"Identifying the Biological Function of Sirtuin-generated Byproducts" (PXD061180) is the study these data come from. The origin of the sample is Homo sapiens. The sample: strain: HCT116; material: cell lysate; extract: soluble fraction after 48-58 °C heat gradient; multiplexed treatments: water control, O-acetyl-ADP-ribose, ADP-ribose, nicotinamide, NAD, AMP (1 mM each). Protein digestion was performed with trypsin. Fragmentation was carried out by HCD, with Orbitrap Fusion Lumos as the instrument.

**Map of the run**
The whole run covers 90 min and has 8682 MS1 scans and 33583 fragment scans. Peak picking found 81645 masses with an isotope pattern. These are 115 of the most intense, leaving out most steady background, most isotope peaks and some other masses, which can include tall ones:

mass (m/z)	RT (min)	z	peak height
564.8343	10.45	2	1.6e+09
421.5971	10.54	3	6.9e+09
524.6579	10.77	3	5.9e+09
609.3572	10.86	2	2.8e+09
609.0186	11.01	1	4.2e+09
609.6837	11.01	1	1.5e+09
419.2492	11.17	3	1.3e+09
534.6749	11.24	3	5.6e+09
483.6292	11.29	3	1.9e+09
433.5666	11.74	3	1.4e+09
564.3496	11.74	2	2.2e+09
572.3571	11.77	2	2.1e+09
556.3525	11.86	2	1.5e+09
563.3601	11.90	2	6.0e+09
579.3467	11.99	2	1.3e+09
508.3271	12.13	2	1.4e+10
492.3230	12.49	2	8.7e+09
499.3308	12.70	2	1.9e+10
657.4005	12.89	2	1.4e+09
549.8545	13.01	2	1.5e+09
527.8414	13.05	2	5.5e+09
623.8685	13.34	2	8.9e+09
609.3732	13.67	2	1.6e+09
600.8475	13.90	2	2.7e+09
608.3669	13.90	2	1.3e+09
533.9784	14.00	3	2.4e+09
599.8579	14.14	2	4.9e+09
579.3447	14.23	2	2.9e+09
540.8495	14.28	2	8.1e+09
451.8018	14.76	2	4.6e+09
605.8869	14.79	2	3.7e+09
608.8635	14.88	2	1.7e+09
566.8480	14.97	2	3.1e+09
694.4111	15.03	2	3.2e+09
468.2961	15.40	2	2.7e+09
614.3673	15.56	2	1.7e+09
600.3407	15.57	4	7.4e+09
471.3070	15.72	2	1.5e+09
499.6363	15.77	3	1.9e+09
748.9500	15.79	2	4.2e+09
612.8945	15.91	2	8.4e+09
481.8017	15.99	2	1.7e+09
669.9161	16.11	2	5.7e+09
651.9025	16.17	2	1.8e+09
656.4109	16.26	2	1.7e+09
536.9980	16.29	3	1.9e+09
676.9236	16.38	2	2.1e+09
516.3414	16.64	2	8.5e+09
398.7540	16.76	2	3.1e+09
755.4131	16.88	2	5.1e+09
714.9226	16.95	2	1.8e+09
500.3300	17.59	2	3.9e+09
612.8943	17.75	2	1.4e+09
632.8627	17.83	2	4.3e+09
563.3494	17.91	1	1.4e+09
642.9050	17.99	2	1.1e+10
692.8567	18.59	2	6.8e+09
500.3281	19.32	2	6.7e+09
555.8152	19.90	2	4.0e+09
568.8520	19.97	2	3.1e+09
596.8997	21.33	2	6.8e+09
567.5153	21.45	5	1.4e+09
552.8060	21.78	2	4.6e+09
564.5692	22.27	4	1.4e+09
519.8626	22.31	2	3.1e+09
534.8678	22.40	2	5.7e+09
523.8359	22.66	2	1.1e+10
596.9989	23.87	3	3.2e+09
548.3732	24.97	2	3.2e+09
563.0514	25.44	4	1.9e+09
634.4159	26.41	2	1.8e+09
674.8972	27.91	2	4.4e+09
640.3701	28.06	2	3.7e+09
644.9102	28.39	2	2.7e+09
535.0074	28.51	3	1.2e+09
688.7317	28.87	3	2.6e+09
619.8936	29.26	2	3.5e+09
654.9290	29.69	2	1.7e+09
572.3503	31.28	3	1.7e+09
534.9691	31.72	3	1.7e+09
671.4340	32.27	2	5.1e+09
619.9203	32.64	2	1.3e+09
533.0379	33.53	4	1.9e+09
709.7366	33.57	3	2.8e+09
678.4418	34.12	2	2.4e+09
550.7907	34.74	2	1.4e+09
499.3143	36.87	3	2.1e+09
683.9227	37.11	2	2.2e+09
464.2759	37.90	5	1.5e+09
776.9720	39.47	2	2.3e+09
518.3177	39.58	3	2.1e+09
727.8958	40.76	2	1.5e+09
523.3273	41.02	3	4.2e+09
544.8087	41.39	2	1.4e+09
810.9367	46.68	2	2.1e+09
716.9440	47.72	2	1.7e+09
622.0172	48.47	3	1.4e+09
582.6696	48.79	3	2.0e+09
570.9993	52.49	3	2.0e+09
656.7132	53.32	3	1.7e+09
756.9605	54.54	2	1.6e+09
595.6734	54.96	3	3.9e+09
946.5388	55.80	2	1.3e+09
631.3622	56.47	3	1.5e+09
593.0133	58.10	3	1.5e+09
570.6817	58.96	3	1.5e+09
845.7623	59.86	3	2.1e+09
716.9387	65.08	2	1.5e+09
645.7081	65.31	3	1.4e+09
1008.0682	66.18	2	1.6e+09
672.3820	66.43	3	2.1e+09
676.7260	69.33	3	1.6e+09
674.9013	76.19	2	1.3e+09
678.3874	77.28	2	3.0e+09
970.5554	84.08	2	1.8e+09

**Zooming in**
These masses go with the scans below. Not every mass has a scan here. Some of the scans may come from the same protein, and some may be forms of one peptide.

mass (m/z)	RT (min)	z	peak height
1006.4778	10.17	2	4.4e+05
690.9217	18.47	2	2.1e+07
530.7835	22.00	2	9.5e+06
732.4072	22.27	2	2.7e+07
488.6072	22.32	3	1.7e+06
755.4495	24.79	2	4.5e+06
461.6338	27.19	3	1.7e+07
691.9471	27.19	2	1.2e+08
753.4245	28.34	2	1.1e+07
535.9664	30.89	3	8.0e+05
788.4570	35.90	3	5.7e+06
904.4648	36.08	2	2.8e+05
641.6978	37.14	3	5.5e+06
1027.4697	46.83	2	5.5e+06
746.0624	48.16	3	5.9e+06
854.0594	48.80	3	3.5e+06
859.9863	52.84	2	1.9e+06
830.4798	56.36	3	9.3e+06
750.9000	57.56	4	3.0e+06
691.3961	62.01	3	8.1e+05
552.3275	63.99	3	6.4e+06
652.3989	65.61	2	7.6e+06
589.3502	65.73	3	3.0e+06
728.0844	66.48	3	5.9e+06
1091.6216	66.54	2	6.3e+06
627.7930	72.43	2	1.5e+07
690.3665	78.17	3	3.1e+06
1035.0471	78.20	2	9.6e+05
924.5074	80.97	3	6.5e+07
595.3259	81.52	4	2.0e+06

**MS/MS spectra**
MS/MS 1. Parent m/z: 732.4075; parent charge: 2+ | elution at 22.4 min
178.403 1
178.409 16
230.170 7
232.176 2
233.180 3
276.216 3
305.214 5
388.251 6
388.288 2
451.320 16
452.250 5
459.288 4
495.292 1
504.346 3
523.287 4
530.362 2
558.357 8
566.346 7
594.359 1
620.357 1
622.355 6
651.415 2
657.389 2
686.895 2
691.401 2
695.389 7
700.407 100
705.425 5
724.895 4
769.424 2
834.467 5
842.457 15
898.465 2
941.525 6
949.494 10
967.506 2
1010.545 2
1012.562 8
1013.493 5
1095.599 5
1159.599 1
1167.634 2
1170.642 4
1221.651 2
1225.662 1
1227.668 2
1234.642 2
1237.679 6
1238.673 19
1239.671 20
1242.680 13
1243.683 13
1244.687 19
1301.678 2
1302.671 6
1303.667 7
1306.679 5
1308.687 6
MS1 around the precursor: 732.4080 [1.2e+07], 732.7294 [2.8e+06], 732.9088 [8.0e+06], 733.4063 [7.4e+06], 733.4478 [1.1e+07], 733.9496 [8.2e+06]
Ions assigned:
- 700.407: parent-CH4SO^2
- 451.320: y1
- 842.457: y4
- 949.494: b6-CH4SO
- 558.357: b3-CH4SO
- 1012.562: y6
- 566.346: y2
- 695.389: y3
- 941.525: y5
- 622.355: b3
- 305.214: whole tag
- 705.425: b4-CH4SO
- 452.250: b1
- 834.467: b5-CH4SO
- 1013.493: b6
- 523.287: b2
- 459.288: b2-CH4SO
- 769.424: b4
- 898.465: b5
- 594.359: a3
- 495.292: a2
ID: [+304.2071]-M[+15.9949]AVFEDK[+304.2071], probability 99%

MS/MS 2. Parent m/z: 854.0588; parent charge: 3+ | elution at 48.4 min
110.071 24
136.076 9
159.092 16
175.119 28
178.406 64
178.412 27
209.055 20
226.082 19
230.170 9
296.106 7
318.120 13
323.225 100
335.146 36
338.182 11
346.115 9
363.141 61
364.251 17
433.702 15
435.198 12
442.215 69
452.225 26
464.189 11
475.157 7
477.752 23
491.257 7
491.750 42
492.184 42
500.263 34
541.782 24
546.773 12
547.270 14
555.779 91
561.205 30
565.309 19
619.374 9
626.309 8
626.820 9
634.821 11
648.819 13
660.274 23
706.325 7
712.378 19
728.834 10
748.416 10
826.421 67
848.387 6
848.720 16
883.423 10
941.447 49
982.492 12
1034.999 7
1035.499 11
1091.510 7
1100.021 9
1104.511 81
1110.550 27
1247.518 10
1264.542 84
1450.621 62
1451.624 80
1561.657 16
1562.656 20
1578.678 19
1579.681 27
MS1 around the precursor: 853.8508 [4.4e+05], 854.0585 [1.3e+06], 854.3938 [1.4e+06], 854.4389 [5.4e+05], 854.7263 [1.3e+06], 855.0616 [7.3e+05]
Ions assigned:
- 555.779: b7^2
- 1264.542: y9
- 1104.511: y8
- 1451.624: y10 isotope
- 442.215: b5^2
- 826.421: y6
- 1450.621: y10
- 941.447: y7
- 491.750: b6^2
- 175.119: y1
- 1579.681: y11 isotope
- 1110.550: b7
- 452.225: y3
- 110.071: imm. H
- 1562.656: y11-NH3 isotope
- 1578.678: y11
- 565.309: y4
- 712.378: y5
- 159.092: imm. W
- 848.720: parent-NH3^3 isotope
- 1561.657: y11-NH3
- 433.702: b5-NH3^2
- 547.270: b7-NH3^2
- 648.819: b8^2
- 435.198: y3-NH3
- 982.492: b6
- 546.773: b7-H2O^2
- 338.182: y2
- 728.834: b9^2
- 883.423: b5
- 1247.518: y9-NH3
- 136.076: imm. Y
- 848.387: parent-NH3^3
ID: [+304.2071]-QN[-17.0265]HESVQWC[+57.0215]YDNFINYR, probability 45%; or [+304.2071]-Q[-17.0265]NHESVQWC[+57.0215]YDNFINYR, probability 25%

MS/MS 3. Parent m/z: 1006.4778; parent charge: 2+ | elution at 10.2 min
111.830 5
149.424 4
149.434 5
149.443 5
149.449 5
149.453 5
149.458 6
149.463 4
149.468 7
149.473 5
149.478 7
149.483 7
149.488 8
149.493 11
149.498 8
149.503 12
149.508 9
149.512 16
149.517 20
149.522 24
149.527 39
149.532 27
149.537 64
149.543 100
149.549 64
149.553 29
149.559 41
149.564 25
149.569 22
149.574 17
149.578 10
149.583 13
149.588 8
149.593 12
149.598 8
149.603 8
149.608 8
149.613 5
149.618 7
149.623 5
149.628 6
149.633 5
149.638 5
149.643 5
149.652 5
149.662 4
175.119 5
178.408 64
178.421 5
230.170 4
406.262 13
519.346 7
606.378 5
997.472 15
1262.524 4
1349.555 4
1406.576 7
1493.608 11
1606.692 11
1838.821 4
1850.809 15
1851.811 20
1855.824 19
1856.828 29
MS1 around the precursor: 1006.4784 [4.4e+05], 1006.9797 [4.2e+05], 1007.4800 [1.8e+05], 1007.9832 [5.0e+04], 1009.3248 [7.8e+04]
Ions assigned:
- 997.472: parent-H2O^2
- 406.262: b1
- 1493.608: y17
- 1606.692: y18
- 1406.576: y16
- 519.346: b2
- 606.378: b3
- 175.119: y1
- 1349.555: y15
- 1262.524: y14
ID: [+304.2071]-TLSGSGSGSGSSYSGSSSR, probability 90%

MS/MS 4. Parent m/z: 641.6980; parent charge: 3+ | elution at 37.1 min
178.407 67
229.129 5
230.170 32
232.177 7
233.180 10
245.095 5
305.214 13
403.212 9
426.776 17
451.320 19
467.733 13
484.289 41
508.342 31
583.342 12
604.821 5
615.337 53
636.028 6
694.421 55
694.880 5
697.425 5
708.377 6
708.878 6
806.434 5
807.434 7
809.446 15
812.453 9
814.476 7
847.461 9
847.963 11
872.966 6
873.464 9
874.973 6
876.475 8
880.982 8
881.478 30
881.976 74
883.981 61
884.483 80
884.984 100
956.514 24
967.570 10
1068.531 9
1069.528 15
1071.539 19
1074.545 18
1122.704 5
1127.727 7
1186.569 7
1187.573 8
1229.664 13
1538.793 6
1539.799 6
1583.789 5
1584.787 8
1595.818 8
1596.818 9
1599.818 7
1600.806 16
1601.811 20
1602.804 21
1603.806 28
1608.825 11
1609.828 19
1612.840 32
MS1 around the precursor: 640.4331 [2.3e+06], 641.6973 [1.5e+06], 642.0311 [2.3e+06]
Ions assigned:
- 694.421: y3
- 615.337: b5^2
- 484.289: b3^2
- 508.342: y2
- 956.514: y5
- 1071.539: y6
- 451.320: y1
- 426.776: b2^2
- 809.446: y4
- 1229.664: b5
- 305.214: whole tag
- 967.570: b3
- 1187.573: y7 isotope
- 1186.569: y7
- 708.878: b6^2 isotope
- 636.028: parent-NH3^3
- 708.377: b6^2
ID: [+304.2071]-K[+304.2071]DDFDWGK[+304.2071], probability 99%

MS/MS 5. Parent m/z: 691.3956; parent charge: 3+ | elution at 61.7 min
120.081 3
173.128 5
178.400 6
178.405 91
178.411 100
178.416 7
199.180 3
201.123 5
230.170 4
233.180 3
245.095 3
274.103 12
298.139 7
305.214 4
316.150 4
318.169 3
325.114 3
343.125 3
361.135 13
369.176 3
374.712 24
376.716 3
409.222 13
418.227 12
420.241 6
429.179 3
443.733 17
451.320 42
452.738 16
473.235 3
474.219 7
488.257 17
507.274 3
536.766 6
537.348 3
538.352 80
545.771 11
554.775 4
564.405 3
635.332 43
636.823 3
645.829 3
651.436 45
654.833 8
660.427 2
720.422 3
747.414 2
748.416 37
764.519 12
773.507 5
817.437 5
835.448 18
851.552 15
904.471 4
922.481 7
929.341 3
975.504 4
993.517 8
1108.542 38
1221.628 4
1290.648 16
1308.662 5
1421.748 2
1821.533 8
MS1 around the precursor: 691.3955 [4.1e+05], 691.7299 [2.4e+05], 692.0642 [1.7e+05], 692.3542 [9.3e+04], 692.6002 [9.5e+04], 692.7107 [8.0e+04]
Ions assigned:
- 538.352: y2
- 651.436: y3
- 635.332: b3
- 451.320: y1
- 1108.542: b8
- 748.416: b4
- 835.448: b5
- 1290.648: b10-H2O
- 851.552: y5
- 361.135: internal-SSAD
- 274.103: internal-SAD
- 764.519: y4
- 993.517: b7
- 922.481: b6
- 298.139: internal-DLS-H2O
- 420.241: b1
- 817.437: b5-H2O
- 1308.662: b10
- 201.123: internal-LS
- 173.128: internal-LS-CO
- 1221.628: b9
- 904.471: b6-H2O
- 975.504: b7-H2O
- 316.150: internal-DLS
- 305.214: whole tag
- 507.274: b2
- 720.422: a4
- 1421.748: b11
ID: [+304.2071]-DSQLSSADLSLISK[+304.2071], probability 99%

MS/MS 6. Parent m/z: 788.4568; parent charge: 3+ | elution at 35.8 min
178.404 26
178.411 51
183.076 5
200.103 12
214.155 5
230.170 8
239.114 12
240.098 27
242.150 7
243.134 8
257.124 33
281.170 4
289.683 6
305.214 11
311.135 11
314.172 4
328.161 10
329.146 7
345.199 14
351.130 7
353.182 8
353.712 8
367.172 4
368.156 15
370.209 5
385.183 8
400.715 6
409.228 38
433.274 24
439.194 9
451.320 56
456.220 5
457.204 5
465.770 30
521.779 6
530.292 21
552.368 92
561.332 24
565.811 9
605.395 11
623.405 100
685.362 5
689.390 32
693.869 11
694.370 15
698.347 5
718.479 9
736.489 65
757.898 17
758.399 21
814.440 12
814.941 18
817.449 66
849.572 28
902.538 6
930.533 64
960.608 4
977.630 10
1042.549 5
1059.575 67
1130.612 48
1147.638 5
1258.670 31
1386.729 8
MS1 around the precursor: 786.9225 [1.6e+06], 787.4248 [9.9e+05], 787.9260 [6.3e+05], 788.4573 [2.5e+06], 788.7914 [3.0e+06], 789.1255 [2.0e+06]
Ions assigned:
- 623.405: y3
- 552.368: y2
- 1059.575: b6
- 817.449: b4
- 736.489: y4
- 930.533: b5
- 451.320: y1
- 1130.612: b7
- 257.124: internal-QQ
- 689.390: b3
- 1258.670: b8
- 849.572: y5
- 561.332: b2
- 433.274: b1
- 200.103: internal-AQ
- 311.135: internal-EAQ-H2O
- 605.395: y3-H2O
- 305.214: whole tag
- 977.630: y6
- 328.161: internal-AQQ
- 718.479: y4-H2O
- 1386.729: b9
- 385.183: internal-QQQ
- 243.134: internal-IE
- 242.150: internal-QI
- 329.146: internal-EAQ
- 902.538: a5
- 456.220: internal-AQQQ
- 370.209: internal-QQI
- 214.155: internal-QI-CO
- 457.204: internal-EAQQ
- 1042.549: b6-NH3
- 314.172: internal-IEA
- 960.608: y6-NH3
ID: [+304.2071]-QQQQIEAQQQLLATK[+304.2071], probability 99%

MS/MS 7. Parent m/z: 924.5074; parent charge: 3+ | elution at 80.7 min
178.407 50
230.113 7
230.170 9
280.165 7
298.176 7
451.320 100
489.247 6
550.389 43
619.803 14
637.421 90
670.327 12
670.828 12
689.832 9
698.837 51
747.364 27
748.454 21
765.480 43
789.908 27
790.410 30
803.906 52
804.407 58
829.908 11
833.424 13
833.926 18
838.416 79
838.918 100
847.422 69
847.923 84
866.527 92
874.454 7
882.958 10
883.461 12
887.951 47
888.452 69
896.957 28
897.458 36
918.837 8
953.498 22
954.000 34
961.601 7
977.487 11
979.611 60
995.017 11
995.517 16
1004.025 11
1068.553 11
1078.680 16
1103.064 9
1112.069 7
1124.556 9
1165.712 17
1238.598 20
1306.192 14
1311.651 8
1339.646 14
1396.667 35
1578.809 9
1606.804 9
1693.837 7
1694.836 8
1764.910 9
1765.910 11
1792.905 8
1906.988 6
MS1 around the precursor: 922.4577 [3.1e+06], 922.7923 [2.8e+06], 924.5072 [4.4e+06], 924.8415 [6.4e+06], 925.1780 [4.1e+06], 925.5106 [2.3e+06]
Ions assigned:
- 451.320: y1
- 838.918: b12-H2O^2 isotope
- 866.527: y5
- 637.421: y3
- 847.923: b12^2 isotope
- 838.416: b12-H2O^2
- 888.452: b13-H2O^2 isotope
- 847.422: b12^2
- 979.611: y6
- 804.407: b11^2 isotope
- 803.906: b11^2
- 698.837: b9^2
- 887.951: b13-H2O^2
- 550.389: y2
- 765.480: y4
- 897.458: b13^2 isotope
- 1396.667: b9
- 954.000: b14^2 isotope
- 896.957: b13^2
- 747.364: b10^2
- 953.498: b14^2
- 748.454: y4-NH3
- 1238.598: b7
- 1165.712: y8
- 1078.680: y7
- 995.517: b15-NH3^2
- 1339.646: b8
- 619.803: b7^2
- 670.828: b8^2 isotope
- 670.327: b8^2
- 1765.910: a13 isotope
- 977.487: b5
- 995.017: b15-H2O^2
- 1004.025: b15^2
- 1103.064: b17-NH3^2
- 1606.804: b11
- 689.832: b9-H2O^2
- 1124.556: b6
- 1764.910: a13
- 1578.809: a11
- 918.837: parent-NH3^3
- 1694.836: b12 isotope
- 1311.651: a8
- 1792.905: b13
- 280.165: internal-PLS-H2O
- 230.113: internal-TQ
- 298.176: internal-PLS
- 961.601: y6-H2O
- 1693.837: b12
- 489.247: b5^2
ID: [+304.2071]-REEEEFNTGPLSVLTQSVK[+304.2071], probability 99%

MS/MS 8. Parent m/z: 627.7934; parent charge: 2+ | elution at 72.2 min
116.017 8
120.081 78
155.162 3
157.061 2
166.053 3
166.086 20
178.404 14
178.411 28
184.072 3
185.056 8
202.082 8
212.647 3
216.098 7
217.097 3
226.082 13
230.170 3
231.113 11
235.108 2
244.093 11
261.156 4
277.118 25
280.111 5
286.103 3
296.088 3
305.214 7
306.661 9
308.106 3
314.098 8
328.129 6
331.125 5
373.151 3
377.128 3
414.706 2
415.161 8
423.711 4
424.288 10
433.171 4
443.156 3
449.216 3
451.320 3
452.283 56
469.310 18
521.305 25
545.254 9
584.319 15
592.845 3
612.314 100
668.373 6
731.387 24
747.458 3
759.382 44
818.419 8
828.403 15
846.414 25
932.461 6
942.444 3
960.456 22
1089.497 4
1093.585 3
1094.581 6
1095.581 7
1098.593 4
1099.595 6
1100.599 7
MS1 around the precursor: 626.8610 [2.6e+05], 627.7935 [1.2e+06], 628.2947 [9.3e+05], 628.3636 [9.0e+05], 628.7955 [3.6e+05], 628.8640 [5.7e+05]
Ions assigned:
- 612.314: b2
- 120.081: imm. F
- 452.283: b1
- 759.382: b3
- 846.414: b4
- 277.118: y2-H2O
- 731.387: a3
- 960.456: b5
- 166.086: y1
- 584.319: a2
- 828.403: b4-H2O
- 226.082: internal-NE-H2O
- 244.093: internal-NE
- 424.288: a1
- 202.082: internal-SN
- 818.419: a4
- 305.214: whole tag
- 216.098: internal-NE-CO
- 932.461: a5
- 331.125: internal-SNE
- 280.111: internal-C[+57.0215]F-CO
- 1089.497: b6
- 942.444: b5-H2O
- 184.072: internal-SN-H2O
- 308.106: internal-C[+57.0215]F
- 217.097: internal-FS-H2O
- 235.108: internal-FS
ID: [+304.2071]-FC[+57.0215]FSNEF, probability 99%

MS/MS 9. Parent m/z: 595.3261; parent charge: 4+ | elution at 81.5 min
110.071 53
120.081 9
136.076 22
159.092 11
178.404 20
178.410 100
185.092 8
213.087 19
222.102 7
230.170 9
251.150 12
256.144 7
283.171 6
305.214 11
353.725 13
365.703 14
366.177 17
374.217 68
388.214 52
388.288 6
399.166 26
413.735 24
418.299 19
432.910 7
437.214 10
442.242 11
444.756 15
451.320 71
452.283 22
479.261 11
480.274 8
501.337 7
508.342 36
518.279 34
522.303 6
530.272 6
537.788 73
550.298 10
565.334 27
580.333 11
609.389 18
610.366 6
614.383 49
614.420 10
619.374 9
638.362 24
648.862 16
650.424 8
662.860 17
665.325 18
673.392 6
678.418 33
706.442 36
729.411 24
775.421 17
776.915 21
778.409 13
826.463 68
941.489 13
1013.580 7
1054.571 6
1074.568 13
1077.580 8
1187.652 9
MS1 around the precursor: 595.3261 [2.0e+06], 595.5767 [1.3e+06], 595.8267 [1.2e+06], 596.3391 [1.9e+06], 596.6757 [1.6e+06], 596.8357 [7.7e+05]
Ions assigned:
- 537.788: b6^2
- 451.320: y1
- 826.463: y4
- 110.071: imm. H
- 388.214: b3^2
- 614.383: y2
- 518.279: b10^3
- 729.411: y3
- 638.362: b2
- 413.735: y4^2
- 452.283: b1
- 136.076: imm. Y
- 776.915: b10^2
- 213.087: internal-DP
- 662.860: b8^2
- 775.421: b3
- 366.177: internal-DLH
- 444.756: b4^2
- 1074.568: b6
- 941.489: y5
- 251.150: internal-HI
- 159.092: imm. W
- 442.242: b8^3
- 305.214: whole tag
- 479.261: internal-DLHL
- 437.214: internal-HIAD
- 120.081: imm. F
- 1187.652: b7
- 480.274: b5^2
- 185.092: internal-DP-CO
- 1054.571: y6
- 610.366: a2
ID: [+304.2071]-FWHIADLHLDPDYK[+304.2071], probability 99%

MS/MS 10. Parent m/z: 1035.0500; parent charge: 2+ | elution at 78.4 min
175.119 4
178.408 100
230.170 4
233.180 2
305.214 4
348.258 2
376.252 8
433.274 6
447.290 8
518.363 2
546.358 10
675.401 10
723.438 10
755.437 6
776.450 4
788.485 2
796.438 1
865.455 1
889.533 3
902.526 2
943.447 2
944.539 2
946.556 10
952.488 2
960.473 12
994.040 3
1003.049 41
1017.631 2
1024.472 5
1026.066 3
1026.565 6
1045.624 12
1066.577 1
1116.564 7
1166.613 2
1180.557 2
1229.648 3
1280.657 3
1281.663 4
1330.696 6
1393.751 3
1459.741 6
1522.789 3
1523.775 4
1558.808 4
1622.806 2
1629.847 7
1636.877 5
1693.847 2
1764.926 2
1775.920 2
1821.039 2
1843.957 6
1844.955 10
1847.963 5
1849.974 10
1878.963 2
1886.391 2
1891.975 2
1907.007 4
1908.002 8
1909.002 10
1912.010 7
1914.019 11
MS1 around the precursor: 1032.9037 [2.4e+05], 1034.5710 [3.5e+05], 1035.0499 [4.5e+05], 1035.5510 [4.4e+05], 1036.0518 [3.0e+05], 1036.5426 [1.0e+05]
Ions assigned:
- 1003.049: parent-CH4SO^2
- 1045.624: b8
- 960.473: y9-CH4SO
- 546.358: b3
- 675.401: b4
- 946.556: b7
- 376.252: b1
- 447.290: b2
- 1116.564: y11-CH4SO
- 1629.847: y16-CH4SO
- 1459.741: y14-CH4SO
- 1330.696: y13-CH4SO
- 1024.472: y9
- 305.214: whole tag
- 776.450: b5
- 1558.808: y15-CH4SO
- 175.119: y1
- 889.533: b6
- 1229.648: y12-CH4SO
- 348.258: a1
- 518.363: a3
- 1017.631: a8
- 1180.557: y11
- 1622.806: y15
- 1693.847: y16
ID: [+304.2071]-AAVETLGVPC[+57.0215]FLGGM[+15.9949]AR, probability 99%

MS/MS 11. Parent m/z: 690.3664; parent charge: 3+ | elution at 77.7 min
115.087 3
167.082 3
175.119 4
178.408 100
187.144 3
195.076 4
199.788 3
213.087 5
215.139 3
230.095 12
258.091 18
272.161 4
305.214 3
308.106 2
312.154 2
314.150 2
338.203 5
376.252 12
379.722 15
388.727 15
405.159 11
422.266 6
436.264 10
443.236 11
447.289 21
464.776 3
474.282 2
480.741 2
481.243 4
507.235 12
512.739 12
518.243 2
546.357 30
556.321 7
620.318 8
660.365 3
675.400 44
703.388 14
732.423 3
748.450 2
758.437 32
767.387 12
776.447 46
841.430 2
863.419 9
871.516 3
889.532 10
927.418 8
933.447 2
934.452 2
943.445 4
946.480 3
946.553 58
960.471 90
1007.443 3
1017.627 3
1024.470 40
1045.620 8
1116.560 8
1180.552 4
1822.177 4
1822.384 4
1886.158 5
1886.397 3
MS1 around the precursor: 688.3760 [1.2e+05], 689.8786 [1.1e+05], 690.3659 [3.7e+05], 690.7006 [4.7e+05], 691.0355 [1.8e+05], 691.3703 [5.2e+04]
The same neutral mass as scan 10, in a different charge state. Shared peaks include scan 10's b4, b5, b6, b7, b8, y1, y9 and y11.
Ions assigned:
- 960.471: y9-CH4SO
- 946.553: b7
- 776.447: b5
- 675.400: b4
- 1024.470: y9
- 758.437: b5-H2O
- 546.357: b3
- 447.289: b2
- 258.091: internal-PC[+57.0215]
- 703.388: y7-CH4SO
- 507.235: y5
- 512.739: y9^2
- 767.387: y7
- 230.095: internal-PC[+57.0215]-CO
- 376.252: b1
- 405.159: internal-PC[+57.0215]F
- 443.236: y5-CH4SO
- 889.532: b6
- 863.419: y8-CH4SO
- 1045.620: b8
- 1116.560: y11-CH4SO
- 927.418: y8
- 620.318: y6
- 556.321: y6-CH4SO
- 175.119: y1
- 272.161: internal-TLG
- 1180.552: y11
- 871.516: b6-H2O
- 215.139: internal-TL
- 187.144: internal-TL-CO
- 1017.627: a8
- 305.214: whole tag
- 1007.443: y9-NH3
- 308.106: internal-C[+57.0215]F
- 518.243: internal-PC[+57.0215]FL
- 480.741: y9-CH4SO^2
- 748.450: a5
ID: [+304.2071]-AAVETLGVPC[+57.0215]FLGGM[+15.9949]AR, probability 99%

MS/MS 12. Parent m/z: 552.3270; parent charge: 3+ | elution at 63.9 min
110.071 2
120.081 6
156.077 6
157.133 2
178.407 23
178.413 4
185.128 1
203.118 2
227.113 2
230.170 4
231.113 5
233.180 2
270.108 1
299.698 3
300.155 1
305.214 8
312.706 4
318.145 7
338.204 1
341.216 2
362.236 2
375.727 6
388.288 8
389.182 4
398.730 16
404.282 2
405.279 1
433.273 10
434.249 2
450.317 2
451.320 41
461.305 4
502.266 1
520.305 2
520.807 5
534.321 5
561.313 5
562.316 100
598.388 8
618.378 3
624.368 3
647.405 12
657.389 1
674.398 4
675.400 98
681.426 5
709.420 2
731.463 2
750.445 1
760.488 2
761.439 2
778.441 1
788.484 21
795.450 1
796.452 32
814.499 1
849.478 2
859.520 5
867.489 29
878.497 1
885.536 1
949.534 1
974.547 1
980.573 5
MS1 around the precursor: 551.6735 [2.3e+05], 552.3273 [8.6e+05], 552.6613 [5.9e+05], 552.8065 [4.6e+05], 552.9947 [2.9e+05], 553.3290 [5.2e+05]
Ions assigned:
- 562.316: b3
- 675.400: b4
- 451.320: y1
- 796.452: y4
- 867.489: y5
- 788.484: b5
- 398.730: y4^2
- 647.405: a4
- 433.273: b2
- 598.388: y2
- 305.214: whole tag
- 120.081: imm. F
- 534.321: a3
- 980.573: y6
- 681.426: y3
- 859.520: b6
- 231.113: internal-T[-18.0106]F
- 299.698: y2^2
- 362.236: b1
- 760.488: a5
- 341.216: y3^2
- 849.478: y5-H2O
- 157.133: internal-LA-CO
- 434.249: y5^2
- 203.118: internal-T[-18.0106]F-CO
- 974.547: b7
- 778.441: y4-H2O
- 657.389: b4-H2O
- 270.108: internal-ADT[-18.0106]
- 405.279: a2
- 300.155: internal-LAD
- 185.128: internal-LA
ID: [+304.2071]-GAEILADT[-18.0106]FK[+304.2071], probability 90%

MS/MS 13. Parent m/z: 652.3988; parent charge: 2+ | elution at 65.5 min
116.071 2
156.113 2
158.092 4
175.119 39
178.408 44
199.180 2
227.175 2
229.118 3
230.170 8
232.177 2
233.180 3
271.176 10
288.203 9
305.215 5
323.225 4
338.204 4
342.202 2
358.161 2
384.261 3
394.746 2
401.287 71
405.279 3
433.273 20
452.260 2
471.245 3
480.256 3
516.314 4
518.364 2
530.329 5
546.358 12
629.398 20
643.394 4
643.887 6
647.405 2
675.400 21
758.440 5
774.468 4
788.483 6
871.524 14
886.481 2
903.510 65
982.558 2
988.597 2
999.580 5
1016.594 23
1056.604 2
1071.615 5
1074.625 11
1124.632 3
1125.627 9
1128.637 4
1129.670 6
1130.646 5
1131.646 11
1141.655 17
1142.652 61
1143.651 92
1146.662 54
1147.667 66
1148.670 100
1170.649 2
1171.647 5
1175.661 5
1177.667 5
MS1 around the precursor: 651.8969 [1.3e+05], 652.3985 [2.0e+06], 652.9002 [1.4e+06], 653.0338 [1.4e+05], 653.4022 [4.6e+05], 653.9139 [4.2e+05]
Ions assigned:
- 401.287: y3
- 903.510: b5
- 175.119: y1
- 1016.594: b6
- 675.400: b3
- 629.398: y5
- 433.273: b1
- 871.524: y7
- 546.358: b2
- 271.176: y2-NH3
- 288.203: y2
- 788.483: b4
- 1129.670: b7
- 643.887: parent-NH3^2
- 758.440: y6
- 305.215: whole tag
- 158.092: y1-NH3
- 516.314: y4
- 643.394: parent-H2O^2
- 405.279: a1
- 471.245: internal-IELD
- 384.261: y3-NH3
- 518.364: a2
- 342.202: internal-LDL
- 988.597: a6
- 358.161: internal-ELD
- 886.481: b5-NH3
- 647.405: a3
ID: [+304.2071]-QIELDLLR, probability 99%

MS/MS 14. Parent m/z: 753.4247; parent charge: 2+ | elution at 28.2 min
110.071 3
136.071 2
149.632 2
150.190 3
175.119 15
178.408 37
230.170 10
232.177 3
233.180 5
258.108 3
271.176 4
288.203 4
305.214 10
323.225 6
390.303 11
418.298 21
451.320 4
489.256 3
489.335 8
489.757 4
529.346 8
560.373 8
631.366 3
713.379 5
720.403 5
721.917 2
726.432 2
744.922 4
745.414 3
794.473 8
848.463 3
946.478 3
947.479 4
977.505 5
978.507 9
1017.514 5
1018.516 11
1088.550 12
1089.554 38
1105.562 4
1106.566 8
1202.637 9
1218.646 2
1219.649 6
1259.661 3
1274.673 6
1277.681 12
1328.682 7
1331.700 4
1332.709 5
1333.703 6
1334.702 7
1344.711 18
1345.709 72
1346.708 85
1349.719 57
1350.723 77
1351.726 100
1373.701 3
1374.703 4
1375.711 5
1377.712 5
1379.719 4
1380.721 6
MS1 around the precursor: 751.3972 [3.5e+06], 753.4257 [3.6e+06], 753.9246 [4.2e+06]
Ions assigned:
- 418.298: b1
- 175.119: y1
- 1088.550: y9
- 390.303: a1
- 305.214: whole tag
- 529.346: y4
- 560.373: b3
- 489.335: b2
- 720.403: b4
- 977.505: b6
- 1017.514: y8
- 1105.562: b7
- 271.176: y2-NH3
- 288.203: y2
- 848.463: b5
- 946.478: y7
- 1218.646: b8
ID: [+304.2071]-IAAC[+57.0215]QEQILR, probability 90%

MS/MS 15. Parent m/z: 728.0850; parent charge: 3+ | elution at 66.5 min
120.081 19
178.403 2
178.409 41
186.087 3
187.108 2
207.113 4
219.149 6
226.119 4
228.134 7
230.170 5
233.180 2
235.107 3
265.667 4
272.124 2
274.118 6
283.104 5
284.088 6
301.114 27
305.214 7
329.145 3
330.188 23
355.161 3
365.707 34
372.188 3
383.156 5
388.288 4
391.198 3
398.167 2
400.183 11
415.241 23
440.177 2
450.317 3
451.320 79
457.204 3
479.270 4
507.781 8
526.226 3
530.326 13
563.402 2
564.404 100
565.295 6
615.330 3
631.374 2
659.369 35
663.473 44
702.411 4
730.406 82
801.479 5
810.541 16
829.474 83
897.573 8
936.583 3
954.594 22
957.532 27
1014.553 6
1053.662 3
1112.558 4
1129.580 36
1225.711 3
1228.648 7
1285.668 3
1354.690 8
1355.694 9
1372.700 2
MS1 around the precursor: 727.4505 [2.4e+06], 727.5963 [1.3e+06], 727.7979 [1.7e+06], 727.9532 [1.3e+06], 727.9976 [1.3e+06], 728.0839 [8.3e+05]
Ions assigned:
- 564.404: y2
- 829.474: b5
- 730.406: b4
- 451.320: y1
- 663.473: y3
- 1129.580: b8
- 659.369: b3
- 301.114: internal-QGD
- 957.532: b6
- 954.594: y6
- 120.081: imm. F
- 810.541: y4
- 530.326: b2
- 400.183: internal-VQGD
- 1355.694: b11-H2O isotope
- 1354.690: b11-H2O
- 897.573: y5
- 228.134: internal-VQ
- 1228.648: b9
- 305.214: whole tag
- 1014.553: b7
- 801.479: a5
- 702.411: a4
- 207.113: internal-SF-CO
- 1112.558: b8-NH3
- 391.198: internal-VGSF
- 936.583: y6-H2O
- 235.107: internal-SF
- 1225.711: y9
- 1053.662: y7
- 186.087: internal-QG
- 1285.668: b10
- 329.145: internal-QEA
- 1372.700: b11
- 272.124: internal-GDV
- 631.374: a3
ID: [+304.2071]-PQEAVQGDVGSFVLK[+304.2071], probability 99%

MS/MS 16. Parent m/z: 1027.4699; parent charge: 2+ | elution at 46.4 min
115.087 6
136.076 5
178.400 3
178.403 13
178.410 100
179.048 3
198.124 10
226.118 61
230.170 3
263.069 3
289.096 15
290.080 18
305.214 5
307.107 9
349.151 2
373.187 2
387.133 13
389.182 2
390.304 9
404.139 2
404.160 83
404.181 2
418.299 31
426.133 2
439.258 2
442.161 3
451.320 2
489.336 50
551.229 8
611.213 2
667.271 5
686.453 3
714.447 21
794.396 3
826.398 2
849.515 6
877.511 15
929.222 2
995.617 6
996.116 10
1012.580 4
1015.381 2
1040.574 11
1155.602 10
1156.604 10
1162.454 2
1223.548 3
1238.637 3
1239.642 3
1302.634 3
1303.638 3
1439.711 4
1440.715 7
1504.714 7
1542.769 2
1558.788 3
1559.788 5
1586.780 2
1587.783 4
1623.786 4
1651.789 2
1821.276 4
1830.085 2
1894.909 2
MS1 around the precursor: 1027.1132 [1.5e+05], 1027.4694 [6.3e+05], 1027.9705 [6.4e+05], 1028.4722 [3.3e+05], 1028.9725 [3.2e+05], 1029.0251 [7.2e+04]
Ions assigned:
- 404.160: y3
- 226.118: internal-PQ
- 489.336: b2
- 418.299: b1
- 714.447: b4
- 290.080: y2-NH3
- 289.096: y2-H2O
- 877.511: b5
- 387.133: y3-NH3
- 1040.574: b6
- 1156.604: b7 isotope
- 1155.602: b7
- 198.124: internal-PQ-CO
- 307.107: y2
- 390.304: a1
- 551.229: y4
- 1440.715: b10-CH4SO isotope
- 849.515: a5
- 305.214: whole tag
- 136.076: imm. Y
- 667.271: internal-PQYYD
- 1012.580: a6
- 1439.711: b10-CH4SO
- 1587.783: b11-CH4SO isotope
- 263.069: internal-DM[+15.9949]
- 1303.638: b8 isotope
- 179.048: y1
- 686.453: a4
- 442.161: internal-YYD
- 1302.634: b8
- 1239.642: b8-CH4SO isotope
- 1238.637: b8-CH4SO
- 389.182: internal-PQY
- 426.133: internal-YDM[+15.9949]
- 1586.780: b11-CH4SO
- 373.187: internal-FPQ
- 349.151: internal-SNF
ID: [+304.2071]-IAPQYYDM[+15.9949]SNFPQC[+57.0215], probability 99%

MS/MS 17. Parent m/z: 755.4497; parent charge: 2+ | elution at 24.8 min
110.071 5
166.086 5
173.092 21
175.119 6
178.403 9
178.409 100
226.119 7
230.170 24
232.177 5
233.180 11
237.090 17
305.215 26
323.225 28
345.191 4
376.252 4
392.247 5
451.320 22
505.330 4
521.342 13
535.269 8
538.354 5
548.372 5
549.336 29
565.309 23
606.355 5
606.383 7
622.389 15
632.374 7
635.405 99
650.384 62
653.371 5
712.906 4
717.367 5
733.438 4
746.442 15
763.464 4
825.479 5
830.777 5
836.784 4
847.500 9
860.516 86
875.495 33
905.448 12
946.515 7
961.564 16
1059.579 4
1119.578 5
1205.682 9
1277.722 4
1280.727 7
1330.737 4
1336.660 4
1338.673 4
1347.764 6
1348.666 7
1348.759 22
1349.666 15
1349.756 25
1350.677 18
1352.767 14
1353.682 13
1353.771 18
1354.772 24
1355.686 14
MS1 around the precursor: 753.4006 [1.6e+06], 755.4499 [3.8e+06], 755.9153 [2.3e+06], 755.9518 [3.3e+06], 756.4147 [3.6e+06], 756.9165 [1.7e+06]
Ions assigned:
- 635.405: y3
- 860.516: y5
- 650.384: b3
- 875.495: b5
- 549.336: b2
- 305.215: whole tag
- 451.320: y1
- 961.564: y6
- 746.442: parent-H2O^2
- 622.389: a3
- 521.342: a2
- 847.500: a5
- 632.374: b3-H2O
- 226.119: internal-PQ
- 538.354: y2
- 763.464: y4
- 1059.579: b7
ID: [+304.2071]-PFTPQPSK[+304.2071], probability 99%

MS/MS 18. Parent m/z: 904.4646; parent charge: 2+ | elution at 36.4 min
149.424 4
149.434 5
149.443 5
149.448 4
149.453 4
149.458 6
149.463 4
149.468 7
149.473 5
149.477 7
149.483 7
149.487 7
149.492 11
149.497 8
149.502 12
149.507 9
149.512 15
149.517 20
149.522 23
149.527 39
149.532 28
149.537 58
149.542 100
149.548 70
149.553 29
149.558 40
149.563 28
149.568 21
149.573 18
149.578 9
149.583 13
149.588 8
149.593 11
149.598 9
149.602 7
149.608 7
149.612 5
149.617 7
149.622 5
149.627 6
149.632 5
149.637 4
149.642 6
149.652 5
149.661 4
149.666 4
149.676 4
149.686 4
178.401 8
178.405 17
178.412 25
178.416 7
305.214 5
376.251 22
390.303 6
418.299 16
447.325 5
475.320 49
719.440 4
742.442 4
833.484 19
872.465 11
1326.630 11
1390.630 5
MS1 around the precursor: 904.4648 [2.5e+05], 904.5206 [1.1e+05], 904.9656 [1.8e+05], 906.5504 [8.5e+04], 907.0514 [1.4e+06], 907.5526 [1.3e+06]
Ions assigned:
- 418.299: b1
- 872.465: parent-CH4SO^2
- 1326.630: y9-CH4SO
- 390.303: a1
- 1390.630: y9
- 305.214: whole tag
- 742.442: y4
ID: [+304.2071]-LPC[+57.0215]EM[+15.9949]DFSGK[+304.2071], probability 60%

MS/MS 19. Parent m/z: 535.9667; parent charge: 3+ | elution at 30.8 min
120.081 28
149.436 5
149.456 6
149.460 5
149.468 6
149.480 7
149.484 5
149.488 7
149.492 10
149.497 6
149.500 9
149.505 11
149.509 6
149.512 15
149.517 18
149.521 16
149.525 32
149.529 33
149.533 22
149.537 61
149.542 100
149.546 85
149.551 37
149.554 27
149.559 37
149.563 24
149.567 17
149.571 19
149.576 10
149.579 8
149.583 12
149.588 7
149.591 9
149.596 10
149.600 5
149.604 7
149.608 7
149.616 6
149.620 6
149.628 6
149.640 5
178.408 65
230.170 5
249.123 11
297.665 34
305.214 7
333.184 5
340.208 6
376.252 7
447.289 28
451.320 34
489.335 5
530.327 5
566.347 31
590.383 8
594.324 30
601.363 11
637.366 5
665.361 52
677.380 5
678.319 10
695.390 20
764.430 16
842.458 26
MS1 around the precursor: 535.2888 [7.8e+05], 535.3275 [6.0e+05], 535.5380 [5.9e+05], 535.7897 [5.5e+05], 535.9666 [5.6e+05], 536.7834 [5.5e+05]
Relative to scan 1, the neutral mass is about 142.08 Da heavier. Shared peaks include that scan's y1, y2, y3 and y4. Shifted by that mass: scan 1's b1 to 594.324 (b3 here), b2 to 665.361 (b4 here), b3 to 764.430 (b5 here).
Ions assigned:
- 665.361: b4
- 451.320: y1
- 566.347: y2
- 594.324: b3
- 120.081: imm. F
- 447.289: b2
- 842.458: y4
- 695.390: y3
- 764.430: b5
- 601.363: b4-CH4SO
- 376.252: b1
- 305.214: whole tag
- 637.366: a4
- 530.327: b3-CH4SO
- 677.380: y3-H2O
ID: [+304.2071]-AAM[+15.9949]AVFEDK[+304.2071], probability 99%

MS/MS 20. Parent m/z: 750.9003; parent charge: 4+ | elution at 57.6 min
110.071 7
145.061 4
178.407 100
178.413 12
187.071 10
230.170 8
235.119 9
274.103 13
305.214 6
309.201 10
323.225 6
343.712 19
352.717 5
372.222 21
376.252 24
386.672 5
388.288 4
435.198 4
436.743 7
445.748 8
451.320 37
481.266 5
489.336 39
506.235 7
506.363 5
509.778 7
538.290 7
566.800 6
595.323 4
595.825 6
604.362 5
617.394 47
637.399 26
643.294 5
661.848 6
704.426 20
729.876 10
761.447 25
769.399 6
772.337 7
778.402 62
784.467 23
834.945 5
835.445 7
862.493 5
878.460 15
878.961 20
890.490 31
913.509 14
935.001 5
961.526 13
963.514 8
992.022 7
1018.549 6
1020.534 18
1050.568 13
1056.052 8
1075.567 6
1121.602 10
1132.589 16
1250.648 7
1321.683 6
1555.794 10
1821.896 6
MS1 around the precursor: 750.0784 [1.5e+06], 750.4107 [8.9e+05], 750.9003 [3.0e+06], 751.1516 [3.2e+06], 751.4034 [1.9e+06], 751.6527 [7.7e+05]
Ions assigned:
- 778.402: y10^2
- 617.394: b3
- 489.336: b2
- 451.320: y1
- 890.490: b6
- 637.399: y2
- 761.447: b5
- 376.252: b1
- 784.467: y3
- 878.961: y12^2 isotope
- 704.426: b4
- 1020.534: y16^2
- 1132.589: b10
- 878.460: y12^2
- 913.509: y4
- 1050.568: y5
- 274.103: internal-SGE
- 961.526: b7
- 729.876: y9^2
- 1555.794: y10
- 187.071: internal-GE
- 1121.602: y6
- 235.119: internal-PH
- 963.514: y14^2
- 1056.052: y17^2
- 110.071: imm. H
- 992.022: y15^2
- 506.235: internal-PHAEA
- 1250.648: y7
- 835.445: y11^2 isotope
- 769.399: y10-H2O^2
- 305.214: whole tag
- 1018.549: b8
- 1321.683: y8
- 1075.567: b9
- 643.294: internal-PHAEAH
- 862.493: a6
- 935.001: y13^2
- 834.945: y11^2
- 435.198: internal-PHAE
- 145.061: internal-SG
ID: [+304.2071]-ALQSGEAGGGLSLPHAEAHEFWK[+304.2071], probability 99%

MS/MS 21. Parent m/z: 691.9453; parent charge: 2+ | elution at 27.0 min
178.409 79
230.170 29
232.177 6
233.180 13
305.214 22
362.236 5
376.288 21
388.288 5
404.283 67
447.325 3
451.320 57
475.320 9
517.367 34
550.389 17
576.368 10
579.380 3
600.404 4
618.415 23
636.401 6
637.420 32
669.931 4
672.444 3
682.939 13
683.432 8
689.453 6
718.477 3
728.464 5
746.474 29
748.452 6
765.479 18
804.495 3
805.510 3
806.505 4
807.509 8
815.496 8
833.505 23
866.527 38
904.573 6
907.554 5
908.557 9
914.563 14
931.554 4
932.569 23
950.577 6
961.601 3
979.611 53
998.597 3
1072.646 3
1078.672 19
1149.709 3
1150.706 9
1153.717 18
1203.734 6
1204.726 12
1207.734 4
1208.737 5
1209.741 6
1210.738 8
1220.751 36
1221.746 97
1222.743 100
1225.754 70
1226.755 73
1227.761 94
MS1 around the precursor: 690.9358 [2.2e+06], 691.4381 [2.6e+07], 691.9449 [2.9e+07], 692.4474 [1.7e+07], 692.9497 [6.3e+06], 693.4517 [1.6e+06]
Relative to scan 7, this peptide measures about 1388.62 Da lighter. Shared peaks include scan 7's y1, y2, y3, y4, y5 and y6. Shifted by that mass: that scan's b13 to 404.283 (b1 here).
Ions assigned:
- 404.283: b1
- 451.320: y1
- 979.611: y6
- 866.527: y5
- 517.367: b2
- 637.420: y3
- 746.474: b4
- 833.505: b5
- 618.415: b3
- 932.569: b6
- 305.214: whole tag
- 376.288: a1
- 765.479: y4
- 550.389: y2
- 914.563: b6-H2O
- 682.939: parent-H2O^2
- 683.432: parent-NH3^2
- 815.496: b5-H2O
- 748.452: y4-NH3
- 904.573: a6
- 728.464: b4-H2O
- 600.404: b3-H2O
- 718.477: a4
- 961.601: y6-H2O
- 805.510: a5
ID: [+304.2071]-VLTQSVK[+304.2071], probability 99%

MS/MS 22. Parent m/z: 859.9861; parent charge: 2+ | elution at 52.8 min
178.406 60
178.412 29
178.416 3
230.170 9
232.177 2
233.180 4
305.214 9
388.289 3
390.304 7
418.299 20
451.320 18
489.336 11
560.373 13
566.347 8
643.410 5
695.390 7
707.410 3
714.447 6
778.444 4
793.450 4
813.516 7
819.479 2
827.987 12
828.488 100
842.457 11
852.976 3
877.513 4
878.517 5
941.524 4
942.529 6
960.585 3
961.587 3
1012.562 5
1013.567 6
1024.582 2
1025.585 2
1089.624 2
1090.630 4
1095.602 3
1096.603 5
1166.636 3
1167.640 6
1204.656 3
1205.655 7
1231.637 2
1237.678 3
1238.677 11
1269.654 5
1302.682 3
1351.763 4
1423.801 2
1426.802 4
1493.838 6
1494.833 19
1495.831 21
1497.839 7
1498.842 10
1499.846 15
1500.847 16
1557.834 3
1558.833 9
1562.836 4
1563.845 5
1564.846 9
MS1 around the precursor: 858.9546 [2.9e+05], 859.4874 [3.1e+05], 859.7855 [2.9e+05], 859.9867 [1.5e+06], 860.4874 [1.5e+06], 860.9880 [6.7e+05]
Compared with scan 19, the neutral mass is about 113.08 Da heavier. Recurring here: scan 19's y1, y2, y3 and y4. Moved by the same mass: scan 19's b1 to 489.336 (b2 here), b2 to 560.373 (b3 here), b3 to 707.410 (b4 here), b4 to 778.444 (b5 here), b5 to 877.513 (b6 here).
Ions assigned:
- 418.299: b1
- 451.320: y1
- 560.373: b3
- 827.987: parent-CH4SO^2
- 842.457: y4
- 489.336: b2
- 305.214: whole tag
- 566.347: y2
- 390.304: a1
- 813.516: b6-CH4SO
- 695.390: y3
- 714.447: b5-CH4SO
- 878.517: b6 isotope
- 1012.562: y6
- 643.410: b4-CH4SO
- 778.444: b5
- 877.513: b6
- 941.524: y5
- 707.410: b4
- 1166.636: y8-CH4SO
- 961.587: b7-CH4SO isotope
- 960.585: b7-CH4SO
- 1237.678: y9-CH4SO
- 1095.602: y7-CH4SO
- 1204.656: b9-CH4SO
- 1025.585: b7 isotope
- 1089.624: b8-CH4SO
- 1024.582: b7
ID: [+304.2071]-LAAM[+15.9949]AVFEDK[+304.2071], probability 99%

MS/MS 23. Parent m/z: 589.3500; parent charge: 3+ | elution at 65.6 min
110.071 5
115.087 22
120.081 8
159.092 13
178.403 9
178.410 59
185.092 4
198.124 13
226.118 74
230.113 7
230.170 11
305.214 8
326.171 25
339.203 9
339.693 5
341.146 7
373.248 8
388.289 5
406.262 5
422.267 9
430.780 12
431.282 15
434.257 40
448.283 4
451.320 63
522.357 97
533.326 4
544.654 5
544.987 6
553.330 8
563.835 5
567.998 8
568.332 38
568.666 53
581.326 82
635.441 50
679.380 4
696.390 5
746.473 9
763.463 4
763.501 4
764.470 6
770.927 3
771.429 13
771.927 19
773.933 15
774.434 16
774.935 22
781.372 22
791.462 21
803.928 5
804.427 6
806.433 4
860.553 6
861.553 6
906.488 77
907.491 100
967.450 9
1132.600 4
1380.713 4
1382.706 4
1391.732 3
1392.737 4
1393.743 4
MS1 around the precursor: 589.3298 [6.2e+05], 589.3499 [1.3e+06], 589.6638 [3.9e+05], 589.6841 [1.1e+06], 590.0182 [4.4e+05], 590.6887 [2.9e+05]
Ions assigned:
- 522.357: y2
- 581.326: b2
- 906.488: b5
- 226.118: internal-PQ
- 451.320: y1
- 635.441: y3
- 434.257: b1
- 326.171: internal-PLD
- 791.462: b4
- 198.124: internal-PQ-CO
- 430.780: y5^2
- 339.203: internal-PQL
- 746.473: y4-NH3
- 422.267: y5-NH3^2
- 553.330: a2
- 305.214: whole tag
- 120.081: imm. F
- 341.146: internal-DPQ
- 861.553: y5 isotope
- 860.553: y5
- 406.262: a1
- 763.501: y4
- 763.463: a4
ID: [+304.2071]-EFPLDPQLAK[+304.2071], probability 99%

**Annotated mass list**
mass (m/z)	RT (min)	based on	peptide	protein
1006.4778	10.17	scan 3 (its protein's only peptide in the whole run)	[+304.2071]-TLSGSGSGSGSSYSGSSSR	ZC3H18 (rests on one peptide)
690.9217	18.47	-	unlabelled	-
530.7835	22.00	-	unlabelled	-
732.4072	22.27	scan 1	[+304.2071]-M[+15.9949]AVFEDK[+304.2071]	PSMB7
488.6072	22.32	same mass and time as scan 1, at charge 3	[+304.2071]-M[+15.9949]AVFEDK[+304.2071]	PSMB7
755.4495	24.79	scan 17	[+304.2071]-PFTPQPSK[+304.2071]	TP53BP2
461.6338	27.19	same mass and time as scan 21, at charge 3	[+304.2071]-VLTQSVK[+304.2071]	SNRPD2
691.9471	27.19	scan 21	[+304.2071]-VLTQSVK[+304.2071]	SNRPD2
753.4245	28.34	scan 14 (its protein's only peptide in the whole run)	[+304.2071]-IAAC[+57.0215]QEQILR	PDCD2L (rests on one peptide)
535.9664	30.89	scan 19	[+304.2071]-AAM[+15.9949]AVFEDK[+304.2071]	PSMB7
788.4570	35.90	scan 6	[+304.2071]-QQQQIEAQQQLLATK[+304.2071]	TP53BP2
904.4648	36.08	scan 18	[+304.2071]-LPC[+57.0215]EM[+15.9949]DFSGK[+304.2071] (uncertain)	GLDC, if the peptide is right
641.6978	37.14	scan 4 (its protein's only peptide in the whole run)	[+304.2071]-K[+304.2071]DDFDWGK[+304.2071]	TUBGCP5 (rests on one peptide)
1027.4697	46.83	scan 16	[+304.2071]-IAPQYYDM[+15.9949]SNFPQC[+57.0215]	DHX15
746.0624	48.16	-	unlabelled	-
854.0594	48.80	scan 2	[+304.2071]-QN[-17.0265]HESVQWC[+57.0215]YDNFINYR (only a guess)	DHX15, if the peptide is right
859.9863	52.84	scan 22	[+304.2071]-LAAM[+15.9949]AVFEDK[+304.2071]	PSMB7
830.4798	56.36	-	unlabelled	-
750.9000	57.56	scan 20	[+304.2071]-ALQSGEAGGGLSLPHAEAHEFWK[+304.2071]	SMG8
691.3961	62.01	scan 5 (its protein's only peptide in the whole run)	[+304.2071]-DSQLSSADLSLISK[+304.2071]	SSH2 (rests on one peptide)
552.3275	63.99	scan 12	[+304.2071]-GAEILADT[-18.0106]FK[+304.2071]	DDAH1
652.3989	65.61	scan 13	[+304.2071]-QIELDLLR	TBC1D2B
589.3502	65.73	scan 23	[+304.2071]-EFPLDPQLAK[+304.2071]	DHX15
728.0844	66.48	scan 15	[+304.2071]-PQEAVQGDVGSFVLK[+304.2071]	ILVBL
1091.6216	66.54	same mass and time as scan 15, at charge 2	[+304.2071]-PQEAVQGDVGSFVLK[+304.2071]	ILVBL
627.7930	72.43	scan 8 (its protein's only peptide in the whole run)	[+304.2071]-FC[+57.0215]FSNEF	TMED7 (or a close relative) (rests on one peptide)
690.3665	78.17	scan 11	[+304.2071]-AAVETLGVPC[+57.0215]FLGGM[+15.9949]AR	ILVBL
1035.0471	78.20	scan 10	[+304.2071]-AAVETLGVPC[+57.0215]FLGGM[+15.9949]AR	ILVBL
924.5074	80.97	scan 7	[+304.2071]-REEEEFNTGPLSVLTQSVK[+304.2071]	SNRPD2
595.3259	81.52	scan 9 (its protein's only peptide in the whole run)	[+304.2071]-FWHIADLHLDPDYK[+304.2071]	SMPDL3B (rests on one peptide)

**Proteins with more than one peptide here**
- Scans 1, 19 and 22: 3 peptides of Proteasome subunit beta type-7 (PSMB7, Q99436). These scans cover residues 175-184 of its 277 residues.
- Scans 6 and 17: 2 peptides of Apoptosis-stimulating of p53 protein 2 (TP53BP2, Q13625). These scans cover residues 138-152 and 584-591 of its 1128 residues.
- Scans 7 and 21: 2 peptides of Small nuclear ribonucleoprotein Sm D2 (SNRPD2, P62316). These scans cover residues 19-37 of its 118 residues.
- Scans 10, 11 and 15: 2 peptides of 2-hydroxyacyl-CoA lyase 2 (ILVBL, A1L0T0). These scans cover residues 306-322 and 390-404 of its 632 residues.
- Scans 16 and 23: 2 peptides of ATP-dependent RNA helicase DHX15 (DHX15, O43143). These scans cover residues 564-573 and 761-774 of its 795 residues. Scan 2 may belong here too.